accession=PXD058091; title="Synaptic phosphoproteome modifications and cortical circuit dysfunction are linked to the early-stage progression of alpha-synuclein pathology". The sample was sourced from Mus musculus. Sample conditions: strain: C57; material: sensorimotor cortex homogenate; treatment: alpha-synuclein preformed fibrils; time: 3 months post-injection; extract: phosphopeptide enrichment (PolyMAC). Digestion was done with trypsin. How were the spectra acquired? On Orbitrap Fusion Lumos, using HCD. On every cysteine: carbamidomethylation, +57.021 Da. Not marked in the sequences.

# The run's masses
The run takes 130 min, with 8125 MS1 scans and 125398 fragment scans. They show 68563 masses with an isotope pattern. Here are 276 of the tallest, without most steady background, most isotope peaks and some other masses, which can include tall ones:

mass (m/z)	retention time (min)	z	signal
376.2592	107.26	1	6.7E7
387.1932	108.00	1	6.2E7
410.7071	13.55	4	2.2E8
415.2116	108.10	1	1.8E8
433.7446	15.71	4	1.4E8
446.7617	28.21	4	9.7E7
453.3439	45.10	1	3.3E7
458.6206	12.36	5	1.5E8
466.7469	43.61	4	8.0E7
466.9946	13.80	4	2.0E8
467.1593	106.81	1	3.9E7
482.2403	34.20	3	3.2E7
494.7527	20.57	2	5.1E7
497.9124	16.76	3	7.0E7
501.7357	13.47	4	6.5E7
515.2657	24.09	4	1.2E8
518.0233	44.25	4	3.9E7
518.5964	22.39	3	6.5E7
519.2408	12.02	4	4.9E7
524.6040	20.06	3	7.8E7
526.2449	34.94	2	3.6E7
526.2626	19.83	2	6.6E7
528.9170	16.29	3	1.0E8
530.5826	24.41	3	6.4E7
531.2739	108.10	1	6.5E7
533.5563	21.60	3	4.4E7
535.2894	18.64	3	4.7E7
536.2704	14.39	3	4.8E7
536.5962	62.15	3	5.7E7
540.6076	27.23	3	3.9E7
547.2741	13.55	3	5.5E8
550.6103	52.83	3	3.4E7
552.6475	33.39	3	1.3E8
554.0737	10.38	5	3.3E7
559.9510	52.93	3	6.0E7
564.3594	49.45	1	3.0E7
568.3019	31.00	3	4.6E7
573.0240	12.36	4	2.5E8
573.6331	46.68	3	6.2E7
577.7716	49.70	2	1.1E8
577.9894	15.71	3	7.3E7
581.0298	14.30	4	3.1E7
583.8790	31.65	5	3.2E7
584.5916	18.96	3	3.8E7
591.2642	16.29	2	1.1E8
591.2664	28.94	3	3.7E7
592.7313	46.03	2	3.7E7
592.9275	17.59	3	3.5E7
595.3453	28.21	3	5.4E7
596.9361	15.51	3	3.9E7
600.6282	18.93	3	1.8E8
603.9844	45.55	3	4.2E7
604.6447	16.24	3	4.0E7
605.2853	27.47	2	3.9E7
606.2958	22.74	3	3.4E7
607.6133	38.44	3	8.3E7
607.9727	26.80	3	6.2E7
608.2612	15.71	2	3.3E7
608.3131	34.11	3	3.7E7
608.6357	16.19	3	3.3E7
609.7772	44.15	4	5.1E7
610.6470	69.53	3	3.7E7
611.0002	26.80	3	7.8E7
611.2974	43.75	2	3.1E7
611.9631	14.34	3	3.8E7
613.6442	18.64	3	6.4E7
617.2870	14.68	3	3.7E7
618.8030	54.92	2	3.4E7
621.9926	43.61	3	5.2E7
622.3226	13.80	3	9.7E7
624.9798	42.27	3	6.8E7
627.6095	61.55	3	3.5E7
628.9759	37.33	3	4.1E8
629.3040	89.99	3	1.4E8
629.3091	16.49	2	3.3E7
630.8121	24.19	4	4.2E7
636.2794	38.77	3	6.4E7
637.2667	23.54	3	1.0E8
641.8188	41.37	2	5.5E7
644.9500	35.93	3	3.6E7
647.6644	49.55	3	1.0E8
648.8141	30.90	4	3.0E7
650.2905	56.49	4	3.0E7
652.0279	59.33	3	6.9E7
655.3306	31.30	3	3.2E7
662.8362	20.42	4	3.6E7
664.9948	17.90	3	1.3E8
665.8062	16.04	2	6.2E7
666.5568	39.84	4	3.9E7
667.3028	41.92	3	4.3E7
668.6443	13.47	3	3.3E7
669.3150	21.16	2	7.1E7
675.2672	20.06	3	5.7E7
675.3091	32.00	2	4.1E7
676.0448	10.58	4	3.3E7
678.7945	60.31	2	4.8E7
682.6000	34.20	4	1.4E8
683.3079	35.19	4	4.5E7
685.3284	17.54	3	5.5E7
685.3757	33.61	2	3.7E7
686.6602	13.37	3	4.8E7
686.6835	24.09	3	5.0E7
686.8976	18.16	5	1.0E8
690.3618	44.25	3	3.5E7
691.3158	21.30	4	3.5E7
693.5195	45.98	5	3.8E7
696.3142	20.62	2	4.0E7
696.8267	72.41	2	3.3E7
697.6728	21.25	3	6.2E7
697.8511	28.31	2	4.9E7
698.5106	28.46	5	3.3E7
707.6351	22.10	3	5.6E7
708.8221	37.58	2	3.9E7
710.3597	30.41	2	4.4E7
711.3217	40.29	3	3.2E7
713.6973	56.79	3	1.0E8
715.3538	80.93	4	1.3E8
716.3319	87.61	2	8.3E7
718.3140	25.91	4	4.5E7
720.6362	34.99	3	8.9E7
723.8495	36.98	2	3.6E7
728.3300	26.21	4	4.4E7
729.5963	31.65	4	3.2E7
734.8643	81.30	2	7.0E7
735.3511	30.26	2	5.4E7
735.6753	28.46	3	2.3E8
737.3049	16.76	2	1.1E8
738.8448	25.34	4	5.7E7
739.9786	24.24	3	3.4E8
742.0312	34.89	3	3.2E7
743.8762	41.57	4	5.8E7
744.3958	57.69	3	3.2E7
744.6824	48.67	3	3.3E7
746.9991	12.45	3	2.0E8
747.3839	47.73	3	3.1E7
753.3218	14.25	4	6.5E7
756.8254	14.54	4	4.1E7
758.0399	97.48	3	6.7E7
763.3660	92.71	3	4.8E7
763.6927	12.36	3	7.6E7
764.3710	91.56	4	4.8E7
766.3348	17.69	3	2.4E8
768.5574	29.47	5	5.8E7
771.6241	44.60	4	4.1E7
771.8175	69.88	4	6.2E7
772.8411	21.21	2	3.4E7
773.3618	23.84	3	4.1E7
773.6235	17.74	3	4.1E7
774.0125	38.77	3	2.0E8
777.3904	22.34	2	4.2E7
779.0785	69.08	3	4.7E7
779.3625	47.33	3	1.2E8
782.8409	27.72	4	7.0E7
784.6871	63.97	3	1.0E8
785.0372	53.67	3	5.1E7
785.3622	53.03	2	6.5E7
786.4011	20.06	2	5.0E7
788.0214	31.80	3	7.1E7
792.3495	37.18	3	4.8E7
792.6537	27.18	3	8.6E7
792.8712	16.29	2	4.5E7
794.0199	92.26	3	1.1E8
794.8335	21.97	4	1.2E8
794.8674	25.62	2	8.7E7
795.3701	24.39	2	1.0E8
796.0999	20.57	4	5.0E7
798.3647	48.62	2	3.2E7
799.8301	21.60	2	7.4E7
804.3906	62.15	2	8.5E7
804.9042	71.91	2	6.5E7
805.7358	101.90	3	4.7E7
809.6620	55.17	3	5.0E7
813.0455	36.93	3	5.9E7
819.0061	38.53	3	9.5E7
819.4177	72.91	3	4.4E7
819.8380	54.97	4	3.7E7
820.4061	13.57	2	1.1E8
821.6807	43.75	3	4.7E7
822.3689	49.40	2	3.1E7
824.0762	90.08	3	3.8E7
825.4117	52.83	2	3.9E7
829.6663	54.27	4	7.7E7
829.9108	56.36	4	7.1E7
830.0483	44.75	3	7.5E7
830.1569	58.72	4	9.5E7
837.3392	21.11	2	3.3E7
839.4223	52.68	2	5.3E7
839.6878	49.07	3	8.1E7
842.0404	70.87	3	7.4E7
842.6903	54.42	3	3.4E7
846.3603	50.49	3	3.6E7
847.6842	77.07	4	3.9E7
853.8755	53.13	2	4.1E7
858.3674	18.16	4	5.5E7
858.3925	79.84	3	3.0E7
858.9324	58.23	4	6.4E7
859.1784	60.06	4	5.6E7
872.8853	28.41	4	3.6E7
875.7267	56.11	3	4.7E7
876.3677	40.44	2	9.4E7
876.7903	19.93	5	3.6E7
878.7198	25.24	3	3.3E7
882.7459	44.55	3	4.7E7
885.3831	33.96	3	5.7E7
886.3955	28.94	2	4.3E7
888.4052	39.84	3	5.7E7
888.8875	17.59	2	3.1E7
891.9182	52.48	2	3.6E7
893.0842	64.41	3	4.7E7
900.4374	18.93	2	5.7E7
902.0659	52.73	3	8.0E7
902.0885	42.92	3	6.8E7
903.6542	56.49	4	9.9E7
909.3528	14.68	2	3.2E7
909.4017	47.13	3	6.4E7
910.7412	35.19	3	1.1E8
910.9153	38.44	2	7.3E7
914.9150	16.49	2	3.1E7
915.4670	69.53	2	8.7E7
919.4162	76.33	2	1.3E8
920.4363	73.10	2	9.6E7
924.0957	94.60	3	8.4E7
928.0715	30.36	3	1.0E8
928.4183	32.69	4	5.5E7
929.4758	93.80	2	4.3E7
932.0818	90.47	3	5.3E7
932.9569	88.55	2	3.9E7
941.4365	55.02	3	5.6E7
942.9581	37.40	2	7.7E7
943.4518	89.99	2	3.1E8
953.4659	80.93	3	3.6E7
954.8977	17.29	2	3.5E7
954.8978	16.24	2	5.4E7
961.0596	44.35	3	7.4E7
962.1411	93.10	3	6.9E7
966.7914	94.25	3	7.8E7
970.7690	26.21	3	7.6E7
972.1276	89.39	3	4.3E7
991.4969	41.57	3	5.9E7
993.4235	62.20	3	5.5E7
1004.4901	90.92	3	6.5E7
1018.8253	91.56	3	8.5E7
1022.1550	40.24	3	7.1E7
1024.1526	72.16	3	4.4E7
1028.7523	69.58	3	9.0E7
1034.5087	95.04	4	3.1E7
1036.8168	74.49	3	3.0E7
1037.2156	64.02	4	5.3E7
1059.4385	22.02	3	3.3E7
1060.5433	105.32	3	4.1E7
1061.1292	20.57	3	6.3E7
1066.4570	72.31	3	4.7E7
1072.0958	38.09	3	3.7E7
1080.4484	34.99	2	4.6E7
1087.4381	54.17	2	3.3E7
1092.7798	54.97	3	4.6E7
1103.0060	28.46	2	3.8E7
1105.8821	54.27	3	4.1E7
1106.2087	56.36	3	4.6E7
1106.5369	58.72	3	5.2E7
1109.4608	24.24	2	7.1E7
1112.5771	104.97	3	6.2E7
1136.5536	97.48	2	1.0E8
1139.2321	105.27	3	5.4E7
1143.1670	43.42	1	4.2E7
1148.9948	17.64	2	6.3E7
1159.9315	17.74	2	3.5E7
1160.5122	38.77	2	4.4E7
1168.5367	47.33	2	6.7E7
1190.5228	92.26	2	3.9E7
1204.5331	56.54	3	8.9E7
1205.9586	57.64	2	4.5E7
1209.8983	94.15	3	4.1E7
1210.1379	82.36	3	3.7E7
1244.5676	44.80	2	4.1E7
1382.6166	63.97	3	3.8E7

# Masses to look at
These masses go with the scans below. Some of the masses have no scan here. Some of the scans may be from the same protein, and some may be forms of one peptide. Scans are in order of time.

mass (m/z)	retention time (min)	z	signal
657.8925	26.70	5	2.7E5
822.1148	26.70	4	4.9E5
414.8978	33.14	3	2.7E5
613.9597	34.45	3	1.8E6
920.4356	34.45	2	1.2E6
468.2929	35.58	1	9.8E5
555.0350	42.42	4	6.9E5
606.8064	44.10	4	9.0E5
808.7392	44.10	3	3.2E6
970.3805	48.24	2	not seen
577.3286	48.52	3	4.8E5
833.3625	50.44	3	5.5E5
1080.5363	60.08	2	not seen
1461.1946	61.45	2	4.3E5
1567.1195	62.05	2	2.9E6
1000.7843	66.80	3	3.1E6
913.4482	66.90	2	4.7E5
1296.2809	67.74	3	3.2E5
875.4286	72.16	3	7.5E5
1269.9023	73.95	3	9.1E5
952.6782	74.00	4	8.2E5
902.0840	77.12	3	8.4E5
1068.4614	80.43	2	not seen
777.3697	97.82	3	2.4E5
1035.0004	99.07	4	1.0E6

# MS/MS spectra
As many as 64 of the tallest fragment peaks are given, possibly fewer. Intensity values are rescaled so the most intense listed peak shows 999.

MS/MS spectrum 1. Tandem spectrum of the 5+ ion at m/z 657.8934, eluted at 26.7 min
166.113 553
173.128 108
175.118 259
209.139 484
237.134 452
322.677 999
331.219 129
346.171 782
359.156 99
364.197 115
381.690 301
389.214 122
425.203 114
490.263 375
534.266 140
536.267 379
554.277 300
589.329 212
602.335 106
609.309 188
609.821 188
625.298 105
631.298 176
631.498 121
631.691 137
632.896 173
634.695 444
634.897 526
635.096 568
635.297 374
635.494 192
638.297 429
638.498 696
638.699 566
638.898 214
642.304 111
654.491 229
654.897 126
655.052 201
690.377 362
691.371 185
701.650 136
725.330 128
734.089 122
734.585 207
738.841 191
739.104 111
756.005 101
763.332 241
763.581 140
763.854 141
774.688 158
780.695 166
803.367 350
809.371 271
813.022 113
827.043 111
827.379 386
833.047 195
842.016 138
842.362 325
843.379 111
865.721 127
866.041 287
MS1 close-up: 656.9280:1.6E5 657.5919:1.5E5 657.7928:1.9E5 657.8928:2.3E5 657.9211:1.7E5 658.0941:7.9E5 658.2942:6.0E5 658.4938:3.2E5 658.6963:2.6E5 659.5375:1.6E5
Peak labels:
| m/z | ion |
|---|---|
| 166.113 | y2(2+) |
| 175.118 | y1 |
| 209.139 | a2 |
| 237.134 | b2 |
| 322.677 | y5(2+) |
| 331.219 | y2 |
| 346.171 | b6(2+) |
| 359.156 | internal AAES |
| 364.197 | y6-18(2+) |
| 381.690 | b7(2+) |
| 425.203 | b8(2+) |
| 536.267 | b5-18 |
| 554.277 | b5 |
| 638.297 | p-98(5+) |
| 638.498 | p-98(5+)+i |
| 638.699 | p-98(5+)+2i |
| 638.898 | p-98(5+)+3i |
| 654.491 | p-17(5+) |
| 813.022 | y22(3+) |
| 842.016 | y23(3+) |
| 865.721 | y24(3+) |
Plausible peptides: {"HVMSVHASGDAS[Phospho]HTARDEVDAAESTPTDRR": "very low, 30%", "HVMSVHAS[Phospho]GDASHTARDEVDAAESTPTDRR": "very low, 25%", "HVMSVHASGDASHTARDEVDAAEST[Phospho]PTDRR": "very low, 15%", "HVMSVHASGDASHT[Phospho]ARDEVDAAESTPTDRR": "very low, 10%", "other": "very low, 20%"}

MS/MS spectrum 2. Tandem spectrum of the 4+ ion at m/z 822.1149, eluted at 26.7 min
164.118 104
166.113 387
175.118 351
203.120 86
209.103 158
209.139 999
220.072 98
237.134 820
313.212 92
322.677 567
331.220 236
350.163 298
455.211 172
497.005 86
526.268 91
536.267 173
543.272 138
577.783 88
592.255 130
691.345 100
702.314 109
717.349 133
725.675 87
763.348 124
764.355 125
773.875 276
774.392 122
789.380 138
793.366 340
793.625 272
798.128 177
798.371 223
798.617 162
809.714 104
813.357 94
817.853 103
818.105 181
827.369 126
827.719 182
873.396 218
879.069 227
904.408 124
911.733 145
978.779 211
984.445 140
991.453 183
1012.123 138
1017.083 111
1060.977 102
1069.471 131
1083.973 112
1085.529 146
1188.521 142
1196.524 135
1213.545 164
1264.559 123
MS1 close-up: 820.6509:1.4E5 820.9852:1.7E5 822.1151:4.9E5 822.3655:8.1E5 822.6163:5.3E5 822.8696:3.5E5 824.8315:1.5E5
Peak labels:
| m/z | ion |
|---|---|
| 166.113 | y2(2+) |
| 175.118 | y1 |
| 209.103 | internal HA |
| 209.139 | a2 |
| 237.134 | b2 |
| 322.677 | y5(2+) |
| 331.220 | y2 |
| 350.163 | b3-18 |
| 455.211 | b4 |
| 536.267 | b5-18 |
| 543.272 | y10-98(2+) |
| 592.255 | y10(2+) |
| 691.345 | b6 |
| 817.853 | p-17(4+) |
| 818.105 | p-17(4+)+i |
| 1085.529 | y10-98 |
| 1213.545 | y23-98(2+) |
Plausible peptides: {"HVMSVHASGDASHTARDEVDAAEST[Phospho]PTDRR": "low, 60%", "HVMSVHASGDASHTARDEVDAAES[Phospho]TPTDRR": "very low, 25%"}

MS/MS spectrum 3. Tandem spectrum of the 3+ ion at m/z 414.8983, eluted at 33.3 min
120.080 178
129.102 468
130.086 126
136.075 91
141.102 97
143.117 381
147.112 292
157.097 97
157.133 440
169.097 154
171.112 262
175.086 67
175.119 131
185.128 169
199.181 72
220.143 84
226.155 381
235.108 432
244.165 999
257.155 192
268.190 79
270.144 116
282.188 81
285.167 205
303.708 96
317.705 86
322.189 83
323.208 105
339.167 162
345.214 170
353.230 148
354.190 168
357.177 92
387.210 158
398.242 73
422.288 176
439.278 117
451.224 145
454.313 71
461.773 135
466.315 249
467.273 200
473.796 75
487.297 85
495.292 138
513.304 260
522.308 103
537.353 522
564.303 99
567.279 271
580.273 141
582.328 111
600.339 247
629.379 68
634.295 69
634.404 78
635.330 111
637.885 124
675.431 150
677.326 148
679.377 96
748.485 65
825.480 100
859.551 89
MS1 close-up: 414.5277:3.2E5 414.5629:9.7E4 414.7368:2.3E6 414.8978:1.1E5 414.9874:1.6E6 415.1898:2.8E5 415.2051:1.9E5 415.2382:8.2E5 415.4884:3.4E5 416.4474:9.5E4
Peak labels: -
Plausible peptides: no confident match

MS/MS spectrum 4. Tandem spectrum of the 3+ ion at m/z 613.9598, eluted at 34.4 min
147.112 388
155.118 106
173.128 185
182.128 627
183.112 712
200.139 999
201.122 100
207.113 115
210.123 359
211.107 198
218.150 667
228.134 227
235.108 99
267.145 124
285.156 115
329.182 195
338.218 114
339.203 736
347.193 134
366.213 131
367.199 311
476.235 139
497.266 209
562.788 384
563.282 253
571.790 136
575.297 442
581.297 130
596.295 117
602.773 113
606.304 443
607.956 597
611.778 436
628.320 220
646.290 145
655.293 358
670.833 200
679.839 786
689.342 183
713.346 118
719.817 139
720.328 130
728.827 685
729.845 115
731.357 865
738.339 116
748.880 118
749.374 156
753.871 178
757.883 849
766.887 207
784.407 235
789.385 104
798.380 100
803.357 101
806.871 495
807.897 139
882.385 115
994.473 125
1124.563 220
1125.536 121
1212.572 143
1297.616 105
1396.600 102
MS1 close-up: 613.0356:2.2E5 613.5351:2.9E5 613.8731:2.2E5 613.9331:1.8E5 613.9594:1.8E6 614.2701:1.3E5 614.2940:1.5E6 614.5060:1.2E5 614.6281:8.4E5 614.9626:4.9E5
Peak labels:
| m/z | ion |
|---|---|
| 147.112 | y1 |
| 200.139 | a2 |
| 201.122 | y2-17 |
| 207.113 | internal FS-28 |
| 210.123 | b2-18 |
| 211.107 | b2-17 |
| 218.150 | y2 |
| 228.134 | b2 |
| 235.108 | internal FS |
| 267.145 | b3-18 |
| 285.156 | b3 |
| 329.182 | y3-18 |
| 347.193 | y3 |
| 366.213 | b4-18 |
| 367.199 | b4-17 |
| 476.235 | y4 |
| 562.788 | y11-98(2+) |
| 581.297 | p-98(3+) |
| 602.773 | y11-18(2+) |
| 606.304 | y12-98(2+) |
| 607.956 | p-18(3+) |
| 611.778 | y11(2+) |
| 646.290 | y12-18(2+) |
| 655.293 | y12(2+) |
| 679.839 | y13-98(2+) |
| 713.346 | y7-18 |
| 719.817 | y13-18(2+) |
| 728.827 | y13(2+) |
| 731.357 | y7 |
| 738.339 | b14-18(2+) |
| 757.883 | y15-98(2+) |
| 803.357 | b15-17(2+) |
| 806.871 | y15(2+) |
| 1124.563 | y11-98 |
Plausible peptides: {"QVGVFSPARS[Phospho]PGTEEAK": "very high, 98%"}

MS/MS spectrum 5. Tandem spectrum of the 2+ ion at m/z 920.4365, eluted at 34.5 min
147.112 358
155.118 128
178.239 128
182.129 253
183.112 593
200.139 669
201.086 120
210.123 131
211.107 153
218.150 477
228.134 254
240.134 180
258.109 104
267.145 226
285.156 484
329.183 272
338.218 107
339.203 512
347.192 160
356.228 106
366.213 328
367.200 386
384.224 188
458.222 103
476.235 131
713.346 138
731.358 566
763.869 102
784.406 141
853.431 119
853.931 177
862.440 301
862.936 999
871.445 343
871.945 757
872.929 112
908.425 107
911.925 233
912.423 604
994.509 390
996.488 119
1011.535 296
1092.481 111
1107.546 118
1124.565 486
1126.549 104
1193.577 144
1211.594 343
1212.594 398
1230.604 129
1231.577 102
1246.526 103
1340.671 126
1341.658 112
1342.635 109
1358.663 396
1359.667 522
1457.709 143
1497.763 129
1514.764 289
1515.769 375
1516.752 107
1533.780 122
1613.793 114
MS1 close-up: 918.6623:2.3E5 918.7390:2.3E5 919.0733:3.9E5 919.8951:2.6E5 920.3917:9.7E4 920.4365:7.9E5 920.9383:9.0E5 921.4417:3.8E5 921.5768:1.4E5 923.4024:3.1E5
Same neutral mass as scan 4, at another charge and at about the same time. Recurring here: scan 4's b2, b3, y1, y2, y3, y4 and y7.
Peak labels:
| m/z | ion |
|---|---|
| 147.112 | y1 |
| 200.139 | a2 |
| 201.086 | internal EA |
| 210.123 | b2-18 |
| 211.107 | b2-17 |
| 218.150 | y2 |
| 228.134 | b2 |
| 267.145 | b3-18 |
| 285.156 | b3 |
| 329.183 | y3-18 |
| 347.192 | y3 |
| 356.228 | a4 |
| 366.213 | b4-18 |
| 367.200 | b4-17 |
| 384.224 | b4 |
| 458.222 | y4-18 |
| 476.235 | y4 |
| 713.346 | y7-18 |
| 731.358 | y7 |
| 871.445 | p-98(2+) |
| 911.925 | p-17(2+) |
| 1011.535 | b10-98 |
| 1092.481 | b10-17 |
| 1124.565 | y11-98 |
| 1211.594 | y12-98 |
| 1212.594 | y12-98+i |
| 1358.663 | y13-98 |
| 1359.667 | y13-98+i |
| 1514.764 | y15-98 |
| 1515.769 | y15-98+i |
Plausible peptides: {"QVGVFSPARS[Phospho]PGTEEAK": "very high, 98%"}

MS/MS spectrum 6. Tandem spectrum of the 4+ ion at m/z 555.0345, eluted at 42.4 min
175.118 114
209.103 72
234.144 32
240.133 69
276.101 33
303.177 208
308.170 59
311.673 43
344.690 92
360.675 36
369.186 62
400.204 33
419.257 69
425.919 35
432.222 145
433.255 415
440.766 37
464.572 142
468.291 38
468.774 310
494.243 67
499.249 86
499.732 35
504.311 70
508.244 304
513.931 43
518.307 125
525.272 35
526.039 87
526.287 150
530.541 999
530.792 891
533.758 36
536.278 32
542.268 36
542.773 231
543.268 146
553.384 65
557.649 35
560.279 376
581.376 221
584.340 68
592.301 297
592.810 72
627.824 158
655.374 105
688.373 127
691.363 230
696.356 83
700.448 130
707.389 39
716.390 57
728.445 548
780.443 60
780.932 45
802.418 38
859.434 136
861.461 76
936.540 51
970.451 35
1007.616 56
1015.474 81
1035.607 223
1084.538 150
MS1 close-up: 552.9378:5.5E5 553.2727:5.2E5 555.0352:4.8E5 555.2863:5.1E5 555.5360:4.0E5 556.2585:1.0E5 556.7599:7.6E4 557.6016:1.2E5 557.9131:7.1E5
Peak labels:
| m/z | ion |
|---|---|
| 175.118 | y1 |
| 209.103 | internal HA |
| 303.177 | y2 |
| 308.170 | internal HAV |
| 344.690 | y5(2+) |
| 400.204 | y6-18(2+) |
| 432.222 | y3 |
| 433.255 | b7(2+) |
| 468.291 | b4 |
| 468.774 | b8(2+) |
| 494.243 | y8-98(2+) |
| 518.307 | b9(2+) |
| 530.541 | p-98(4+) |
| 530.792 | p-98(4+)+i |
| 542.268 | y4-18 |
| 542.773 | y9-98(2+) |
| 553.384 | a5 |
| 560.279 | y4 |
| 581.376 | b5 |
| 592.301 | y10-98(2+) |
| 627.824 | y11-98(2+) |
| 688.373 | y5 |
| 696.356 | y12-98(2+) |
| 700.448 | a6 |
| 716.390 | b13-98(2+) |
| 728.445 | b6 |
| 780.443 | b14-98(2+) |
| 936.540 | b8 |
| 1007.616 | a9 |
| 1035.607 | b9 |
| 1084.538 | y9-98 |
Plausible peptides: {"RPLTLFHAVPS[Phospho]TEKQEQR": "low, 60%", "RPLTLFHAVPST[Phospho]EKQEQR": "very low, 35%"}

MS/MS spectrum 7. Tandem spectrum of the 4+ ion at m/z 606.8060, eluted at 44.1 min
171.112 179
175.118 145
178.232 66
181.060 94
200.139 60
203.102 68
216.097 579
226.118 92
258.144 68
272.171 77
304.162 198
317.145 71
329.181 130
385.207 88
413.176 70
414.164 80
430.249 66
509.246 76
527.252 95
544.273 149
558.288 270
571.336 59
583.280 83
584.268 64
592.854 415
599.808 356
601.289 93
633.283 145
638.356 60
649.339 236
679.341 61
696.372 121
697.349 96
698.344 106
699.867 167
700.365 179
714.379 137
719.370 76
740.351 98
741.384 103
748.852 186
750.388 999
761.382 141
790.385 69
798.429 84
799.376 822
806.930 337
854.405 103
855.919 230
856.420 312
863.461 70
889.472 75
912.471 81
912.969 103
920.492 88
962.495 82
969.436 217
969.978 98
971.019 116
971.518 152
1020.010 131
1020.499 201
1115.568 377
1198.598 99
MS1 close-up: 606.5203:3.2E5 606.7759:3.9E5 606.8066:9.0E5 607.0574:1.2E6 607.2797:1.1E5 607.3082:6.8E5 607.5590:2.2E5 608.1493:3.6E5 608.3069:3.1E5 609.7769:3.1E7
Peak labels:
| m/z | ion |
|---|---|
| 171.112 | b2 |
| 175.118 | y1 |
| 200.139 | internal KA |
| 203.102 | internal TT |
| 216.097 | internal SQ |
| 258.144 | b3 |
| 304.162 | y2 |
| 317.145 | y5(2+) |
| 329.181 | internal ISQ |
| 558.288 | y9(2+) |
| 583.280 | b6-18 |
| 584.268 | b6-17 |
| 599.808 | y10-98(2+) |
| 601.289 | b6 |
| 633.283 | y5 |
| 649.339 | y11-98(2+) |
| 696.372 | b7-18 |
| 697.349 | b7-17 |
| 699.867 | y12-98(2+) |
| 700.365 | y12-98(2+)+i |
| 714.379 | b7 |
| 748.852 | y12(2+) |
| 750.388 | y13-98(2+) |
| 761.382 | y6 |
| 799.376 | y13(2+) |
| 806.930 | y14-98(2+) |
| 855.919 | y14(2+) |
| 856.420 | y14(2+)+i |
| 889.472 | y7 |
| 920.492 | y16-98(2+) |
| 971.019 | y17-98(2+) |
| 971.518 | y17-98(2+)+i |
| 1020.010 | y17(2+) |
| 1115.568 | y9 |
| 1198.598 | y10-98 |
Plausible peptides: {"GISQTNLITTVT[Phospho]PEKKAEEER": "very high, 99%"}

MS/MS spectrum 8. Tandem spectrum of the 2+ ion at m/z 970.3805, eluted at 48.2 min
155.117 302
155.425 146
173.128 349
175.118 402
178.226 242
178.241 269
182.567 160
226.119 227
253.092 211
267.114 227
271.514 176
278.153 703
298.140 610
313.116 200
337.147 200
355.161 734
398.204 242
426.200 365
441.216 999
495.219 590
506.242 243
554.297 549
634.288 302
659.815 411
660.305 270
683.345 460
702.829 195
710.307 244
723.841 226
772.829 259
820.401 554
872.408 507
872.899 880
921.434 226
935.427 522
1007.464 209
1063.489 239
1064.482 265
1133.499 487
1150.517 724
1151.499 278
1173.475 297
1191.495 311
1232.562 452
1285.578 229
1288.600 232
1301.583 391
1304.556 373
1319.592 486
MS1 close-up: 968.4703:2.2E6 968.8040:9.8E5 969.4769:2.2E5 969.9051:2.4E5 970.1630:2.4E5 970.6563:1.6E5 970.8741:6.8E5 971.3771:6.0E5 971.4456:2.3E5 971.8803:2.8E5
Peak labels:
| m/z | ion |
|---|---|
| 253.092 | a2 |
| 278.153 | y2 |
| 298.140 | b3-98 |
| 355.161 | b4-98 |
| 426.200 | b5-98 |
| 441.216 | y3 |
| 554.297 | y4 |
| 659.815 | y11-98(2+) |
| 683.345 | y5 |
| 723.841 | y13-98(2+) |
| 772.829 | y13(2+) |
| 820.401 | y6 |
| 1063.489 | y8 |
| 1133.499 | y9-17 |
| 1150.517 | y9 |
| 1232.562 | y10-17 |
Plausible peptides: {"S[Phospho]LDGAS[Phospho]VSENHEIYMK": "very high, 98%"}

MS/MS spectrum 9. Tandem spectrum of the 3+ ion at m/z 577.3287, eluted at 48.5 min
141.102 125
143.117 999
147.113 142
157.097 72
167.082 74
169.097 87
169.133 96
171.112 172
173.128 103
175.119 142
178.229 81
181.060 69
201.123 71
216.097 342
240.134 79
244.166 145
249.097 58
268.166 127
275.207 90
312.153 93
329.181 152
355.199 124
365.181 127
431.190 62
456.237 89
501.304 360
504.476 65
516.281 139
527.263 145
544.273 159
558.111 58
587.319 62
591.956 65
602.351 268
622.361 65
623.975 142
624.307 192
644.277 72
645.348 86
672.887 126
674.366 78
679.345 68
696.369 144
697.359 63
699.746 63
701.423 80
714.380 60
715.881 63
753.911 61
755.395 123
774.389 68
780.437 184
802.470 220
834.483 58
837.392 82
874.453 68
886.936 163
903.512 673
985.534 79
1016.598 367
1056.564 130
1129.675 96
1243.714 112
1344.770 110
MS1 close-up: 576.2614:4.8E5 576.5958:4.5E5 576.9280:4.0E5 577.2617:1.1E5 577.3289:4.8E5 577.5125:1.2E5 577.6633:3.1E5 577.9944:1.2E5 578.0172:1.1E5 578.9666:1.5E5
Compared with scan 7, this peptide measures about 694.23 Da lighter. The peaks in common include scan 7's b2 and b7. Moved by the same mass, divided by the ion's charge: scan 7's y17(2+) to 672.887 (y12(2+) here).
Peak labels:
| m/z | ion |
|---|---|
| 143.117 | a2 |
| 147.113 | y1 |
| 171.112 | b2 |
| 173.128 | internal IS-28 |
| 201.123 | internal IS |
| 216.097 | internal SQ |
| 240.134 | b3-18 |
| 275.207 | y2 |
| 329.181 | internal ISQ |
| 355.199 | internal PEK |
| 431.190 | internal SQTN |
| 501.304 | y4 |
| 602.351 | y5 |
| 622.361 | y11(2+) |
| 672.887 | y12(2+) |
| 696.369 | b7-18 |
| 697.359 | b7-17 |
| 701.423 | y6 |
| 714.380 | b7 |
| 780.437 | y14(2+) |
| 802.470 | y7 |
| 903.512 | y8 |
| 1016.598 | y9 |
| 1129.675 | y10 |
| 1243.714 | y11 |
| 1344.770 | y12 |
Plausible peptides: {"GISQTNLITTVTPEKK": "very high, 99%"}

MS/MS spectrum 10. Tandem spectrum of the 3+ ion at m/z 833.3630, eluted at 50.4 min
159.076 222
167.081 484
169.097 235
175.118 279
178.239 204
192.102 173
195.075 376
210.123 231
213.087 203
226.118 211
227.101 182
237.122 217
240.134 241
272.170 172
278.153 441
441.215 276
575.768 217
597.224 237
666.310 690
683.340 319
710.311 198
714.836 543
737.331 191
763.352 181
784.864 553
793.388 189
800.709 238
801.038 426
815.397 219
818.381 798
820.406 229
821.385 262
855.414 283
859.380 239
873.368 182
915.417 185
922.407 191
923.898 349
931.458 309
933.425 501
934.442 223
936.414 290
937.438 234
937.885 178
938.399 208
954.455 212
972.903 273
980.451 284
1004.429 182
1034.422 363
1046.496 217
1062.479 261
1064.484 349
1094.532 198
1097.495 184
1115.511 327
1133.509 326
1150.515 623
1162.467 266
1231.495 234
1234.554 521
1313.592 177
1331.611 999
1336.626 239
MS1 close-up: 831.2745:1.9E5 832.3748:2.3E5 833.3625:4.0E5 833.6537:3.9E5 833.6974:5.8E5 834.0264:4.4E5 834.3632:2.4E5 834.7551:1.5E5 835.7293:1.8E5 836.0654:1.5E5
Against scan 8, this peptide measures about 558.32 Da heavier. The peaks in common include scan 8's y2, y3, y5, y6 and y9.
Peak labels:
| m/z | ion |
|---|---|
| 278.153 | y2 |
| 441.215 | y3 |
| 575.768 | y9(2+) |
| 666.310 | y5-17 |
| 683.340 | y5 |
| 800.709 | p-98(3+) |
| 801.038 | p-98(3+)+i |
| 820.406 | y6 |
| 821.385 | b7-98 |
| 859.380 | b16-98(2+) |
| 923.898 | b17-98(2+) |
| 934.442 | y7 |
| 936.414 | b8-98 |
| 972.903 | b17(2+) |
| 980.451 | b18-98(2+) |
| 1064.484 | b10-98 |
| 1133.509 | y9-17 |
| 1150.515 | y9 |
| 1162.467 | b10 |
| 1231.495 | b11-18 |
| 1336.626 | y11 |
Plausible peptides: {"YT[Phospho]MSRSLDGASVSENHEIYMK": "low, 60%", "YTMS[Phospho]RSLDGASVSENHEIYMK": "very low, 25%", "YTMSRS[Phospho]LDGASVSENHEIYMK": "very low, 15%"}

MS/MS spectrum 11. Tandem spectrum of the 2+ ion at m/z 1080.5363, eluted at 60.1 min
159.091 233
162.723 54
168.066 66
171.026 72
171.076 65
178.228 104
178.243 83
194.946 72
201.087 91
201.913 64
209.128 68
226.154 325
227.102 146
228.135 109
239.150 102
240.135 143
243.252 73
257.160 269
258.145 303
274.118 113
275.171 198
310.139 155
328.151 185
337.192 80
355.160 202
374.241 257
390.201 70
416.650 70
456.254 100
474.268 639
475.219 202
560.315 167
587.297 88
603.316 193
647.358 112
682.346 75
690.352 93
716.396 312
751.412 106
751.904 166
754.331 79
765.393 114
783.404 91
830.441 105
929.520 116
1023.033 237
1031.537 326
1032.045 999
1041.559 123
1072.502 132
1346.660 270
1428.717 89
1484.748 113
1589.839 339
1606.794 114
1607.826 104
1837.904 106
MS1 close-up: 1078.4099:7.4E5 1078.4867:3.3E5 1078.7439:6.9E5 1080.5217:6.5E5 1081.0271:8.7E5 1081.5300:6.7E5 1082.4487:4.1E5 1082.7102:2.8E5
Peak labels:
| m/z | ion |
|---|---|
| 159.091 | imm. W |
| 209.128 | b2-17 |
| 226.154 | b2 |
| 228.135 | internal IGG |
| 257.160 | y2-18 |
| 258.145 | y2-17 |
| 275.171 | y2 |
| 310.139 | internal PTE-18 |
| 328.151 | internal PTE |
| 374.241 | y3 |
| 390.201 | internal EFI |
| 456.254 | b4 |
| 475.219 | internal PTEF |
| 560.315 | y4 |
| 603.316 | b5 |
| 647.358 | y5 |
| 716.396 | b6 |
| 830.441 | b8 |
| 929.520 | b9 |
| 1031.537 | p-98(2+) |
| 1346.660 | y13-98 |
| 1606.794 | y15-98 |
Plausible peptides: {"KPTEFIGGVS[Phospho]STTQSWVQK": "very low, 30%", "KPTEFIGGVSS[Phospho]TTQSWVQK": "very low, 25%", "KPTEFIGGVSSTT[Phospho]QSWVQK": "very low, 15%", "KPTEFIGGVSST[Phospho]TQSWVQK": "very low, 15%", "other": "very low, 15%"}

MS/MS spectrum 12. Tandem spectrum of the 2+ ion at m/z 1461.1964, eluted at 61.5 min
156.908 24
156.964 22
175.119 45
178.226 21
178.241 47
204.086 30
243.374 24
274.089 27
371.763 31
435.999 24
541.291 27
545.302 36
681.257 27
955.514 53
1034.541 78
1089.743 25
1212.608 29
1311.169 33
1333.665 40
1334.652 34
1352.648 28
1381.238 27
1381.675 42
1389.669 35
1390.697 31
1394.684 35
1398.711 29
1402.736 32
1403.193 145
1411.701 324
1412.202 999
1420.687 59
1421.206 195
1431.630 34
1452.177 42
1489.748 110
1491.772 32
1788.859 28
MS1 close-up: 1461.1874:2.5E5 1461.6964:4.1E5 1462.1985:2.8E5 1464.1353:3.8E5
Peak labels:
| m/z | ion |
|---|---|
| 175.119 | y1 |
| 545.302 | y4 |
| 955.514 | y8 |
| 1034.541 | b10-98 |
| 1333.665 | b13-98 |
| 1411.701 | p-98(2+) |
| 1412.202 | p-98(2+)+i |
| 1420.687 | b14-98 |
| 1431.630 | b13 |
| 1452.177 | p-17(2+) |
| 1489.748 | y14 |
| 1788.859 | y17 |
Plausible peptides: {"MAPTPIPTRS[Phospho]PSDSSTASTPIAEQIER as its M+1 isotope": "low, 40%", "MAPT[Phospho]PIPTRSPSDSSTASTPIAEQIER as its M+1 isotope": "very low, 15%", "other": "low, 45%"}

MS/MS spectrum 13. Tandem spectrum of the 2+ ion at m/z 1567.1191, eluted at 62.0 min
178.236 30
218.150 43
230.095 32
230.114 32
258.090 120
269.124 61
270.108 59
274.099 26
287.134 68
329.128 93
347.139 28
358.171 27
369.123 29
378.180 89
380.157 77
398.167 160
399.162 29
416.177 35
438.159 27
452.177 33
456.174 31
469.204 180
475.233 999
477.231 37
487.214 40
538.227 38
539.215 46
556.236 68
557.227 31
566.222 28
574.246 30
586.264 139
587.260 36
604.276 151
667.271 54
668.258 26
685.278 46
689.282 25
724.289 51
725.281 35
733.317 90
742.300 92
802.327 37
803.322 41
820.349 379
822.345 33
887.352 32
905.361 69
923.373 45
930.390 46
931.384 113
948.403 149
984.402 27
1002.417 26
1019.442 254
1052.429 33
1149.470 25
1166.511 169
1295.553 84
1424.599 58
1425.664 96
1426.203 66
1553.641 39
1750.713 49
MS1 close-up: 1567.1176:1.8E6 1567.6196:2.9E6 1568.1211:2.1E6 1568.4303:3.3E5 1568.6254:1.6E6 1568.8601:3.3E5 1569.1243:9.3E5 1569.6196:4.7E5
Peak labels:
| m/z | ion |
|---|---|
| 218.150 | y2 |
| 230.095 | internal PC-28 |
| 230.114 | internal TQ |
| 258.090 | internal PC |
| 269.124 | internal GTQ-18 |
| 270.108 | b3-18 |
| 287.134 | internal GTQ |
| 329.128 | internal PCA |
| 358.171 | internal GTQA |
| 378.180 | y3 |
| 398.167 | b4-18 |
| 416.177 | b4 |
| 469.204 | b5-18 |
| 475.233 | y4 |
| 487.214 | b5 |
| 556.236 | b6-18 |
| 574.246 | b6 |
| 586.264 | y5-18 |
| 604.276 | y5 |
| 685.278 | b7-18 |
| 733.317 | y6 |
| 742.300 | b8-18 |
| 803.322 | y7-17 |
| 820.349 | y7 |
| 905.361 | b9-18 |
| 923.373 | b9 |
| 930.390 | y8-18 |
| 931.384 | y8-17 |
| 948.403 | y8 |
| 1002.417 | y9-17 |
| 1019.442 | y9 |
| 1052.429 | b10-18 |
| 1166.511 | y10 |
| 1295.553 | y11 |
| 1424.599 | y12 |
| 1553.641 | y13 |
| 1750.713 | y15-98 |
Plausible peptides: {"EGTQASEGYFSQS[Phospho]QEEEFAQSEEPCAK": "moderate, 80%", "EGTQASEGYFS[Phospho]QSQEEEFAQSEEPCAK": "very low, 20%"}

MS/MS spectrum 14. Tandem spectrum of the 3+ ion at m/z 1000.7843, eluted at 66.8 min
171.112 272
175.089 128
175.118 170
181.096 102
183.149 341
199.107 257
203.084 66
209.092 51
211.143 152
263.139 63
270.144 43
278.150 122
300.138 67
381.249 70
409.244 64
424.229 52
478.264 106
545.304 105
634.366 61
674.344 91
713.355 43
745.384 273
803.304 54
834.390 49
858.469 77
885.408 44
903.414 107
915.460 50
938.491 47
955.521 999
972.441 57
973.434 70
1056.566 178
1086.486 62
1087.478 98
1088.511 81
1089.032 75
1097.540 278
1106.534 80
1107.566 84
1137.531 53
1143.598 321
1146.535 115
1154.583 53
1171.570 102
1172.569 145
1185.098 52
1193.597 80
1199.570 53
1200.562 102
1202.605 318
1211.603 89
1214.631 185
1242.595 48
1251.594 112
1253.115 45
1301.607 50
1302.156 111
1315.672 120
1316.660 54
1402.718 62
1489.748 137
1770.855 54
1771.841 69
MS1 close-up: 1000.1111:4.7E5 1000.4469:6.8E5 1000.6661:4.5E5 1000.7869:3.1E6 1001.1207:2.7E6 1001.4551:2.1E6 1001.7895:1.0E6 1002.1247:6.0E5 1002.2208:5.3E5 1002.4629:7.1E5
Peak labels:
| m/z | ion |
|---|---|
| 171.112 | internal PT-28 |
| 175.089 | a2 |
| 175.118 | y1 |
| 181.096 | internal PT-18 |
| 183.149 | internal PI-28 |
| 199.107 | internal PT |
| 203.084 | b2 |
| 211.143 | internal PI |
| 270.144 | internal APT |
| 300.138 | b3 |
| 409.244 | internal PTPI |
| 478.264 | y8(2+) |
| 545.304 | y4 |
| 674.344 | y5 |
| 745.384 | y6 |
| 858.469 | y7 |
| 938.491 | y8-17 |
| 955.521 | y8 |
| 1056.566 | y9 |
| 1143.598 | y10 |
| 1146.535 | y21-98(2+) |
| 1214.631 | y11 |
| 1251.594 | y23-98(2+) |
| 1315.672 | y12 |
| 1402.718 | y13 |
| 1489.748 | y14 |
| 1770.855 | y17-98 |
Plausible peptides: {"MAPTPIPTRS[Phospho]PS[Phospho]DSSTASTPIAEQIER": "very low, 35%", "MAPT[Phospho]PIPTRS[Phospho]PSDSSTASTPIAEQIER": "very low, 25%", "MAPTPIPT[Phospho]RS[Phospho]PSDSSTASTPIAEQIER": "very low, 20%", "MAPT[Phospho]PIPTRSPS[Phospho]DSSTASTPIAEQIER": "very low, 5%", "other": "very low, 15%"}

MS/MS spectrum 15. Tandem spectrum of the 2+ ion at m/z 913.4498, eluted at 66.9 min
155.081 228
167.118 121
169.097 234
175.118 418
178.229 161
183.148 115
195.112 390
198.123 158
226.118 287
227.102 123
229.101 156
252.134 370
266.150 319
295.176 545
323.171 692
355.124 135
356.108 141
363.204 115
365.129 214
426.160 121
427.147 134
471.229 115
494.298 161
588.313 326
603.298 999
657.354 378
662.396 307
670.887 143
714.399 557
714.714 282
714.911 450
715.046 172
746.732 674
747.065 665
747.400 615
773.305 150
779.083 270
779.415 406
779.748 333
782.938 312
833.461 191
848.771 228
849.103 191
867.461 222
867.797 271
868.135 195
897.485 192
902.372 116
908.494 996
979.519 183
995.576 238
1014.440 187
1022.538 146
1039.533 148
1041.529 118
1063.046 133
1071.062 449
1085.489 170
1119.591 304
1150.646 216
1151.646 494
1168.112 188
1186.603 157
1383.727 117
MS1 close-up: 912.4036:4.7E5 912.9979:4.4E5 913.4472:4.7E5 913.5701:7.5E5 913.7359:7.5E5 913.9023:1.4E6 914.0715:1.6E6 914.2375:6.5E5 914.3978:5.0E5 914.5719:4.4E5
Peak labels:
| m/z | ion |
|---|---|
| 355.124 | b3-18 |
| 356.108 | b3-17 |
| 426.160 | b4-18 |
| 427.147 | b4-17 |
| 603.298 | y5 |
| 1041.529 | y9 |
Plausible peptides: {"QEDAPMIEPLVPEETK": "low, 60%", "other": "low, 40%"}

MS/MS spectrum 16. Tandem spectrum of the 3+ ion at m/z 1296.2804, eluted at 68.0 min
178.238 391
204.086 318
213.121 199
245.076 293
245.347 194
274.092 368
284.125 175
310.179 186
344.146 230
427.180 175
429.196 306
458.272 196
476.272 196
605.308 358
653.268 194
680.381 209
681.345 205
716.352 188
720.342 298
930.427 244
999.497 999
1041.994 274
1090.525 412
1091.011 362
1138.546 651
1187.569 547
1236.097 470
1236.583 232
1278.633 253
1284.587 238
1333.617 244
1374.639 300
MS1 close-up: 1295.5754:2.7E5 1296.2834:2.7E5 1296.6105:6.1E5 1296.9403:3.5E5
Peak labels:
| m/z | ion |
|---|---|
| 344.146 | internal DEV |
| 429.196 | b4 |
| 476.272 | y4 |
| 605.308 | y5 |
| 716.352 | b7 |
| 720.342 | y6 |
| 999.497 | y9-98 |
| 1138.546 | y21-98(2+) |
| 1284.587 | y23(2+) |
Plausible peptides: {"ALDEVTSSQPPPPPPPPPPTQEAQETTPS[Phospho]LDEELSK": "low, 55%", "other": "low, 45%"}

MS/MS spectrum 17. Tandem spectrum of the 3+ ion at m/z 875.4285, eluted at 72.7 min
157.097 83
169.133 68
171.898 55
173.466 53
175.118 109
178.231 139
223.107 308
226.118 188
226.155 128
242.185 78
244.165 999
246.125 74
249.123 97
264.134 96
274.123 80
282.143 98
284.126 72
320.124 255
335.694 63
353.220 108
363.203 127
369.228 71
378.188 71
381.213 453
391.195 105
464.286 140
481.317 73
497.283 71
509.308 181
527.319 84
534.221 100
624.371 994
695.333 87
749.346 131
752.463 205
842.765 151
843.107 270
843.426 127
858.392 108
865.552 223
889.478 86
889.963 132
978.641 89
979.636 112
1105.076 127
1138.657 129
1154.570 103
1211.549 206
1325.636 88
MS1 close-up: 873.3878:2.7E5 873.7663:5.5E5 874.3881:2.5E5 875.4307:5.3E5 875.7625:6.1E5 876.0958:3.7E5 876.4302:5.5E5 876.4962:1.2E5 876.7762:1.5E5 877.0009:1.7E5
Peak labels:
| m/z | ion |
|---|---|
| 226.118 | internal PQ |
| 226.155 | y2-18 |
| 242.185 | internal LK |
| 244.165 | y2 |
| 246.125 | internal LC-28 |
| 264.134 | internal PPS-18 |
| 274.123 | internal LC |
| 282.143 | internal PPS |
| 320.124 | b3-98 |
| 381.213 | internal PPSV |
| 481.317 | y9-17(2+) |
| 509.308 | y5-18 |
| 527.319 | y5 |
| 534.221 | b5-98 |
| 624.371 | y6 |
| 749.346 | b7-98 |
| 752.463 | y7 |
| 842.765 | p-98(3+) |
| 843.107 | p-98(3+)+i |
| 865.552 | y8 |
| 889.478 | y16(2+) |
| 978.641 | y9 |
| 1138.657 | y10 |
Plausible peptides: {"S[Phospho]YSVDKSPQDEGLCLLKPPSVPK": "low, 40%", "SYS[Phospho]VDKSPQDEGLCLLKPPSVPK": "very low, 30%", "SYSVDKS[Phospho]PQDEGLCLLKPPSVPK": "very low, 20%"}

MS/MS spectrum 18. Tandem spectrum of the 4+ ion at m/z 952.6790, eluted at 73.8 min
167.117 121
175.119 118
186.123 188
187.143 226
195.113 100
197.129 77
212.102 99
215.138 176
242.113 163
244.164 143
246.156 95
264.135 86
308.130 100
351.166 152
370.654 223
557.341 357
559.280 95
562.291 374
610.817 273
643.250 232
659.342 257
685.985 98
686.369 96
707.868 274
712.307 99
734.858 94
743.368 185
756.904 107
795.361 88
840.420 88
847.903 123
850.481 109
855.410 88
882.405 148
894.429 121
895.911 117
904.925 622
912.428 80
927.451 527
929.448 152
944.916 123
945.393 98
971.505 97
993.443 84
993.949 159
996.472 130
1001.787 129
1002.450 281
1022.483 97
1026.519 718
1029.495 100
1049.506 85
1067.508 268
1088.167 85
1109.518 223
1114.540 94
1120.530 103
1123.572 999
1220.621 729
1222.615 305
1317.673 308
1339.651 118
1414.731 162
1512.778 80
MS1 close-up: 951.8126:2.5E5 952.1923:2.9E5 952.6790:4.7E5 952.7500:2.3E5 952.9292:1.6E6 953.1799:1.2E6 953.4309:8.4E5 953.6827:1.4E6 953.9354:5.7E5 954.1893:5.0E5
Peak labels:
| m/z | ion |
|---|---|
| 167.117 | internal PP-28 |
| 175.119 | y1 |
| 186.123 | y3-18(2+) |
| 187.143 | a2 |
| 195.113 | internal PP |
| 197.129 | b2-18 |
| 212.102 | internal PN |
| 215.138 | b2 |
| 244.164 | a3 |
| 557.341 | y5 |
| 562.291 | y10(2+) |
| 610.817 | y11(2+) |
| 643.250 | internal PPSS[Phospho]PP |
| 659.342 | y12(2+) |
| 707.868 | y13(2+) |
| 1026.519 | y9 |
| 1123.572 | y10 |
| 1220.621 | y11 |
| 1317.673 | y12 |
| 1414.731 | y13 |
Plausible peptides: {"TLGSQS[Phospho]FNTSDSTMLTPPSS[Phospho]PPPPPPPNEEPATLR": "very low, 10%", "TLGS[Phospho]QSFNTSDSTMLTPPSS[Phospho]PPPPPPPNEEPATLR": "very low, 10%", "TLGSQS[Phospho]FNTSDSTMLT[Phospho]PPSSPPPPPPPNEEPATLR": "very low, 5%", "TLGSQSFNTSDSTMLT[Phospho]PPSS[Phospho]PPPPPPPNEEPATLR": "very low, 5%", "other": "moderate, 70%"}

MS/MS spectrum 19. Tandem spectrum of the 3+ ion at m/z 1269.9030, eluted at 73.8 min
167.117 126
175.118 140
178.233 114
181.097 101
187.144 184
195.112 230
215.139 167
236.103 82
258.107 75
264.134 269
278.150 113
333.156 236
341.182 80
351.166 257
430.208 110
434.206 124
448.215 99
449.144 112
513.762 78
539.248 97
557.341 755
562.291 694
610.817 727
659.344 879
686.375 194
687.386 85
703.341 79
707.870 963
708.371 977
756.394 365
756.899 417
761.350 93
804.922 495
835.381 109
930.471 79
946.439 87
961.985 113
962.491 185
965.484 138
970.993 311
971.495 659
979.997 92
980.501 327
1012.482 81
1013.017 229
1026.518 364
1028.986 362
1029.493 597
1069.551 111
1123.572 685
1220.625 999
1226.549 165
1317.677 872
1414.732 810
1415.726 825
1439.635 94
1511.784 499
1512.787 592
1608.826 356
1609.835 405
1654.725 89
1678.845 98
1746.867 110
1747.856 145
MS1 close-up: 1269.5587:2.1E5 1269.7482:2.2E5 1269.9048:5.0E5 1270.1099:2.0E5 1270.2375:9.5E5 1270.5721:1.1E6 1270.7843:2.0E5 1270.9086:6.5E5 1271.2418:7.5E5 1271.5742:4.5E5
Peak labels:
| m/z | ion |
|---|---|
| 167.117 | internal PP-28 |
| 175.118 | y1 |
| 187.144 | a2 |
| 195.112 | internal PP |
| 215.139 | b2 |
| 341.182 | b4-18 |
| 449.144 | internal PPSS[Phospho] |
| 513.762 | y9(2+) |
| 557.341 | y5 |
| 562.291 | y10(2+) |
| 610.817 | y11(2+) |
| 659.344 | y12(2+) |
| 686.375 | y6 |
| 703.341 | b7-98 |
| 707.870 | y13(2+) |
| 708.371 | y13(2+)+i |
| 756.394 | y14(2+) |
| 756.899 | y14(2+)+i |
| 804.922 | y15(2+) |
| 979.997 | y19-98(2+) |
| 1026.518 | y9 |
| 1028.986 | y19(2+) |
| 1029.493 | y19(2+)+i |
| 1123.572 | y10 |
| 1220.625 | y11 |
| 1317.677 | y12 |
| 1414.732 | y13 |
| 1415.726 | y13+i |
| 1511.784 | y14 |
| 1512.787 | y14+i |
| 1608.826 | y15 |
| 1609.835 | y15+i |
Plausible peptides: {"TLGSQS[Phospho]FNTSDSTMLTPPSS[Phospho]PPPPPPPNEEPATLR": "very low, 15%", "TLGSQSFNTS[Phospho]DSTMLTPPSS[Phospho]PPPPPPPNEEPATLR": "very low, 10%", "TLGS[Phospho]QSFNTSDSTMLTPPSS[Phospho]PPPPPPPNEEPATLR": "very low, 10%", "TLGSQSFNTSDSTMLT[Phospho]PPSS[Phospho]PPPPPPPNEEPATLR": "very low, 10%", "other": "low, 55%"}

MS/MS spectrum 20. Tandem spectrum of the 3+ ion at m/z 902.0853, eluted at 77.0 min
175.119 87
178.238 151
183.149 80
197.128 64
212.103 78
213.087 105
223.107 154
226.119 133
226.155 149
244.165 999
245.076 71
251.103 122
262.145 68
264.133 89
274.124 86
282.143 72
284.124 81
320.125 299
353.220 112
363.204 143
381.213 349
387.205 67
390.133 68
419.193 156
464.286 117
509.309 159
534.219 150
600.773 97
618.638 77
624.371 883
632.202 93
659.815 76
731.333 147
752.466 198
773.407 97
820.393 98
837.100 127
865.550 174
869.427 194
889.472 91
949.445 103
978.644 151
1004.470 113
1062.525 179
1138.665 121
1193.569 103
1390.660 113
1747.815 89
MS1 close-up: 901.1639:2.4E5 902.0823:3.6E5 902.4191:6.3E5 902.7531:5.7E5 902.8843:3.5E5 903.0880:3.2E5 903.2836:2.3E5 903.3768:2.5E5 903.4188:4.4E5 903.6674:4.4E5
Peak labels:
| m/z | ion |
|---|---|
| 197.128 | internal VP |
| 223.107 | a2 |
| 226.119 | internal PQ |
| 226.155 | y2-18 |
| 244.165 | y2 |
| 245.076 | internal DE |
| 251.103 | b2 |
| 264.133 | internal PPS-18 |
| 274.124 | internal LC |
| 282.143 | internal PPS |
| 320.125 | b3-98 |
| 381.213 | internal PPSV |
| 387.205 | internal LCL |
| 419.193 | b4-98 |
| 509.309 | y5-18 |
| 534.219 | b5-98 |
| 624.371 | y6 |
| 632.202 | b5 |
| 752.466 | y7 |
| 865.550 | y8 |
| 869.427 | p-98(3+) |
| 889.472 | y16(2+) |
| 1138.665 | y10 |
Plausible peptides: {"SYS[Phospho]VDKS[Phospho]PQDEGLCLLKPPSVPK": "high, 95%"}

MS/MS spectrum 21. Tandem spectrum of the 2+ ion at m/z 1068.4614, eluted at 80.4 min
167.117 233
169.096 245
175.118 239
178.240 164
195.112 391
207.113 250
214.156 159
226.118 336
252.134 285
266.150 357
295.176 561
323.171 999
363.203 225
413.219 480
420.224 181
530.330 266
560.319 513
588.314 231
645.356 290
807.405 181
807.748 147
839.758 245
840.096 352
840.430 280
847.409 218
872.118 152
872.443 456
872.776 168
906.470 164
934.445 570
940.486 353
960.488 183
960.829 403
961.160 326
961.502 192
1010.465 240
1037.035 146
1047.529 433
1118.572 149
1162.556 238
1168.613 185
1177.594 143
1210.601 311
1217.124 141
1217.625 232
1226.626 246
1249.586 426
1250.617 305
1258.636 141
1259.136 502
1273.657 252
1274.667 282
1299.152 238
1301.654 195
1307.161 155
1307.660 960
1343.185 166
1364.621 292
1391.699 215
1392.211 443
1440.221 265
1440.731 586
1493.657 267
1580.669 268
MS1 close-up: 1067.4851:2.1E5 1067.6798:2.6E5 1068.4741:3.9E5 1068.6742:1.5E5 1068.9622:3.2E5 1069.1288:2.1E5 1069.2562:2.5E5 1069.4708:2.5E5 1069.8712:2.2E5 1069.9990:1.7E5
Peak labels:
| m/z | ion |
|---|---|
| 175.118 | y1 |
| 214.156 | a2 |
| 530.330 | y4 |
| 645.356 | y5 |
| 847.409 | y7 |
| 934.445 | y8 |
| 1047.529 | y9 |
| 1162.556 | y10 |
| 1249.586 | y11 |
| 1364.621 | y12 |
| 1493.657 | y13 |
Plausible peptides: {"QLS[Phospho]FSEDSDLSSDDILER": "moderate, 65%", "QLSFS[Phospho]EDSDLSSDDILER": "very low, 25%"}

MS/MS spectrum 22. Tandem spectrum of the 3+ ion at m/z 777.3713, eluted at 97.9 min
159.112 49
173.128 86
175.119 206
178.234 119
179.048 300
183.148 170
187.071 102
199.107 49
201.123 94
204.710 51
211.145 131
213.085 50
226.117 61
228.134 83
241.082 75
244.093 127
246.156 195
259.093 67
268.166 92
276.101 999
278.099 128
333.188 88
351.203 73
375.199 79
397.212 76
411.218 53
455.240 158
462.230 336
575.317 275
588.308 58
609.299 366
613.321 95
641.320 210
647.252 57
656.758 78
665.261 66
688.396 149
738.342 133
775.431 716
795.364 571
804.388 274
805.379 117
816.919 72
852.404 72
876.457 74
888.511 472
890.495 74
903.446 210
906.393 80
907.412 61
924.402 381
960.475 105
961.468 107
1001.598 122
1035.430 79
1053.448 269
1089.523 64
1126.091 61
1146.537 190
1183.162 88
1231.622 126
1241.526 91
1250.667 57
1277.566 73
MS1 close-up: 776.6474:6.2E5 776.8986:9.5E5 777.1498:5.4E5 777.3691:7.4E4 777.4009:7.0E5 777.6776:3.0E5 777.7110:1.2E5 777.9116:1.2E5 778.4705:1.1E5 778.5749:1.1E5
Peak labels:
| m/z | ion |
|---|---|
| 175.119 | y1 |
| 246.156 | y2 |
| 333.188 | y3 |
| 462.230 | y4 |
| 575.317 | y5 |
| 665.261 | b12(2+) |
| 688.396 | y6 |
| 775.431 | y7 |
| 888.511 | y8 |
| 1001.598 | y9 |
Plausible peptides: {"QS[Phospho]SGEKLMDGSEILSLLESAR": "low, 45%", "QSS[Phospho]GEKLMDGSEILSLLESAR": "very low, 35%", "QSSGEKLMDGS[Phospho]EILSLLESAR": "very low, 10%"}
Likely co-fragmented peptide: AFVHWYVGEGMEEGEFSEAR (3+), giving y3 375.199, b4 455.240, y5 609.299, b5 641.320, y6 738.342, y7 795.364, b7 903.446, y8 924.402, b8 960.475, y9 1053.448, b10 1146.537

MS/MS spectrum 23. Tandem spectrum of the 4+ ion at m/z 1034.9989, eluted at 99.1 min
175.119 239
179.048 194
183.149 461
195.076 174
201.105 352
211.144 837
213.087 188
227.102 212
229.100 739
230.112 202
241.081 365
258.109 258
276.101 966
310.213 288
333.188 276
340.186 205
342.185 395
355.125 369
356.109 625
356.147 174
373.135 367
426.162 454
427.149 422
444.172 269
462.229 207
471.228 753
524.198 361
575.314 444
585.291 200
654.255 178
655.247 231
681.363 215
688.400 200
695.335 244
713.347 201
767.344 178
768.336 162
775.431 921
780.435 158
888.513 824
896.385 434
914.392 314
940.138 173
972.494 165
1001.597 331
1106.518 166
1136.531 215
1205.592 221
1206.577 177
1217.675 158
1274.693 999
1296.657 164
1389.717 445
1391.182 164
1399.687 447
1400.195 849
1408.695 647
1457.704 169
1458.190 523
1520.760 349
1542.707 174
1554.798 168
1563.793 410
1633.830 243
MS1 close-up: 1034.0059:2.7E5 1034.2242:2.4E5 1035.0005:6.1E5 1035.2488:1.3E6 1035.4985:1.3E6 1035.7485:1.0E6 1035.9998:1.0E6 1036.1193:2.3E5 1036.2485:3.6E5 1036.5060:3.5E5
Peak labels:
| m/z | ion |
|---|---|
| 175.119 | y1 |
| 183.149 | internal PL-28 |
| 201.105 | internal PM-28 |
| 211.144 | internal PL |
| 227.102 | internal EP |
| 229.100 | internal PM |
| 230.112 | a2 |
| 241.081 | b2-17 |
| 258.109 | b2 |
| 310.213 | internal PLV |
| 333.188 | y3 |
| 340.186 | internal IEP |
| 342.185 | internal PMI |
| 355.125 | b3-18 |
| 356.109 | b3-17 |
| 356.147 | internal PEE |
| 373.135 | b3 |
| 426.162 | b4-18 |
| 427.149 | b4-17 |
| 444.172 | b4 |
| 462.229 | y4 |
| 471.228 | internal PMIE |
| 524.198 | b5-17 |
| 575.314 | y5 |
| 585.291 | internal PEETK |
| 654.255 | b6-18 |
| 681.363 | internal PMIEPL |
| 688.400 | y6 |
| 713.347 | internal PEETKQ |
| 767.344 | b7-18 |
| 775.431 | y7 |
| 888.513 | y8 |
| 896.385 | b8-18 |
| 914.392 | b8 |
| 1001.597 | y9 |
| 1106.518 | b10-18 |
| 1205.592 | b11-18 |
| 1206.577 | b11-17 |
| 1217.675 | y11 |
| 1274.693 | y12 |
| 1389.717 | y13 |
| 1408.695 | y26-98(2+) |
| 1520.760 | y14 |
Plausible peptides: {"QEDAPMIEPLVPEETKQS[Phospho]SGEKLMDGSEILSLLESAR": "low, 40%", "QEDAPMIEPLVPEETKQSS[Phospho]GEKLMDGSEILSLLESAR": "very low, 35%", "QEDAPMIEPLVPEET[Phospho]KQSSGEKLMDGSEILSLLESAR": "very low, 20%"}

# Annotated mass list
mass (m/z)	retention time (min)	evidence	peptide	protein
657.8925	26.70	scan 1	HVMSVHASGDAS[Phospho]HTARDEVDAAESTPTDRR (site uncertain)	Epb41l3
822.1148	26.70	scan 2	HVMSVHASGDASHTARDEVDAAEST[Phospho]PTDRR (site uncertain)	Epb41l3
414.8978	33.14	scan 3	unknown	-
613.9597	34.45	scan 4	QVGVFSPARS[Phospho]PGTEEAK	Mical3
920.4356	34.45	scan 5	QVGVFSPARS[Phospho]PGTEEAK	Mical3
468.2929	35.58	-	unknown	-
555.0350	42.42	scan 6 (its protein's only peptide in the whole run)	RPLTLFHAVPS[Phospho]TEKQEQR (site uncertain)	Arhgap26 (rests on one peptide)
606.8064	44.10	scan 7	GISQTNLITTVT[Phospho]PEKKAEEER	Epb41l3
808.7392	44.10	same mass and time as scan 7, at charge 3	GISQTNLITTVT[Phospho]PEKKAEEER	Epb41l3
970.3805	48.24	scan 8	S[Phospho]LDGAS[Phospho]VSENHEIYMK	Epb41l3
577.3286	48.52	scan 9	GISQTNLITTVTPEKK	Epb41l3
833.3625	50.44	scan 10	YT[Phospho]MSRSLDGASVSENHEIYMK (site uncertain)	Epb41l3
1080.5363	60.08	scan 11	KPTEFIGGVS[Phospho]STTQSWVQK (site uncertain)	Epb41l3
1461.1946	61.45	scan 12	MAPTPIPTRS[Phospho]PSDSSTASTPIAEQIER as its M+1 isotope (only a guess)	Dbn1, if the peptide is right
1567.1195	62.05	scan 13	EGTQASEGYFSQS[Phospho]QEEEFAQSEEPCAK (site uncertain)	Dbn1
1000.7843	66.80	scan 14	MAPTPIPTRS[Phospho]PS[Phospho]DSSTASTPIAEQIER (site uncertain)	Dbn1
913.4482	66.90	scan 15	QEDAPMIEPLVPEETK (uncertain)	Epb41l3, if the peptide is right
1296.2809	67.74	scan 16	ALDEVTSSQPPPPPPPPPPTQEAQETTPS[Phospho]LDEELSK (uncertain)	Dbn1, if the peptide is right
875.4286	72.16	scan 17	S[Phospho]YSVDKSPQDEGLCLLKPPSVPK (site uncertain)	Mical3
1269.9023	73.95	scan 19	TLGSQS[Phospho]FNTSDSTMLTPPSS[Phospho]PPPPPPPNEEPATLR (only a guess)	Mical3, if the peptide is right
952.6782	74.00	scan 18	TLGSQS[Phospho]FNTSDSTMLTPPSS[Phospho]PPPPPPPNEEPATLR (only a guess)	Mical3, if the peptide is right
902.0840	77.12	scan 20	SYS[Phospho]VDKS[Phospho]PQDEGLCLLKPPSVPK	Mical3
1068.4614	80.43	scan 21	QLS[Phospho]FSEDSDLSSDDILER (site uncertain)	Mical3
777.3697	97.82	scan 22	QS[Phospho]SGEKLMDGSEILSLLESAR (site uncertain)	Epb41l3
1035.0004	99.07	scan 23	QEDAPMIEPLVPEETKQS[Phospho]SGEKLMDGSEILSLLESAR (site uncertain)	Epb41l3

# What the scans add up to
- Scans 1, 2, 7, 8, 9, 10, 11, 22 and 23: 8 peptides of Band 4.1-like protein 3 (Epb41l3, Q9WV92). These scans cover residues 446-466, 484-504, 609-664 and 701-730 of its 929 residues. Scan 15 may belong here too.
- Scans 4, 5, 17, 20 and 21: 3 peptides of [F-actin]-monooxygenase MICAL3 (Mical3, Q8CJ19). These scans cover residues 1162-1178, 1363-1385 and 1781-1798 of its 1993 residues. Scans 18 and 19 may belong here too.
- Scans 13 and 14: 2 peptides of Drebrin (Dbn1, Q9QXS6). These scans cover residues 376-402 and 646-672 of its 706 residues. Scans 12 and 16 may belong here too.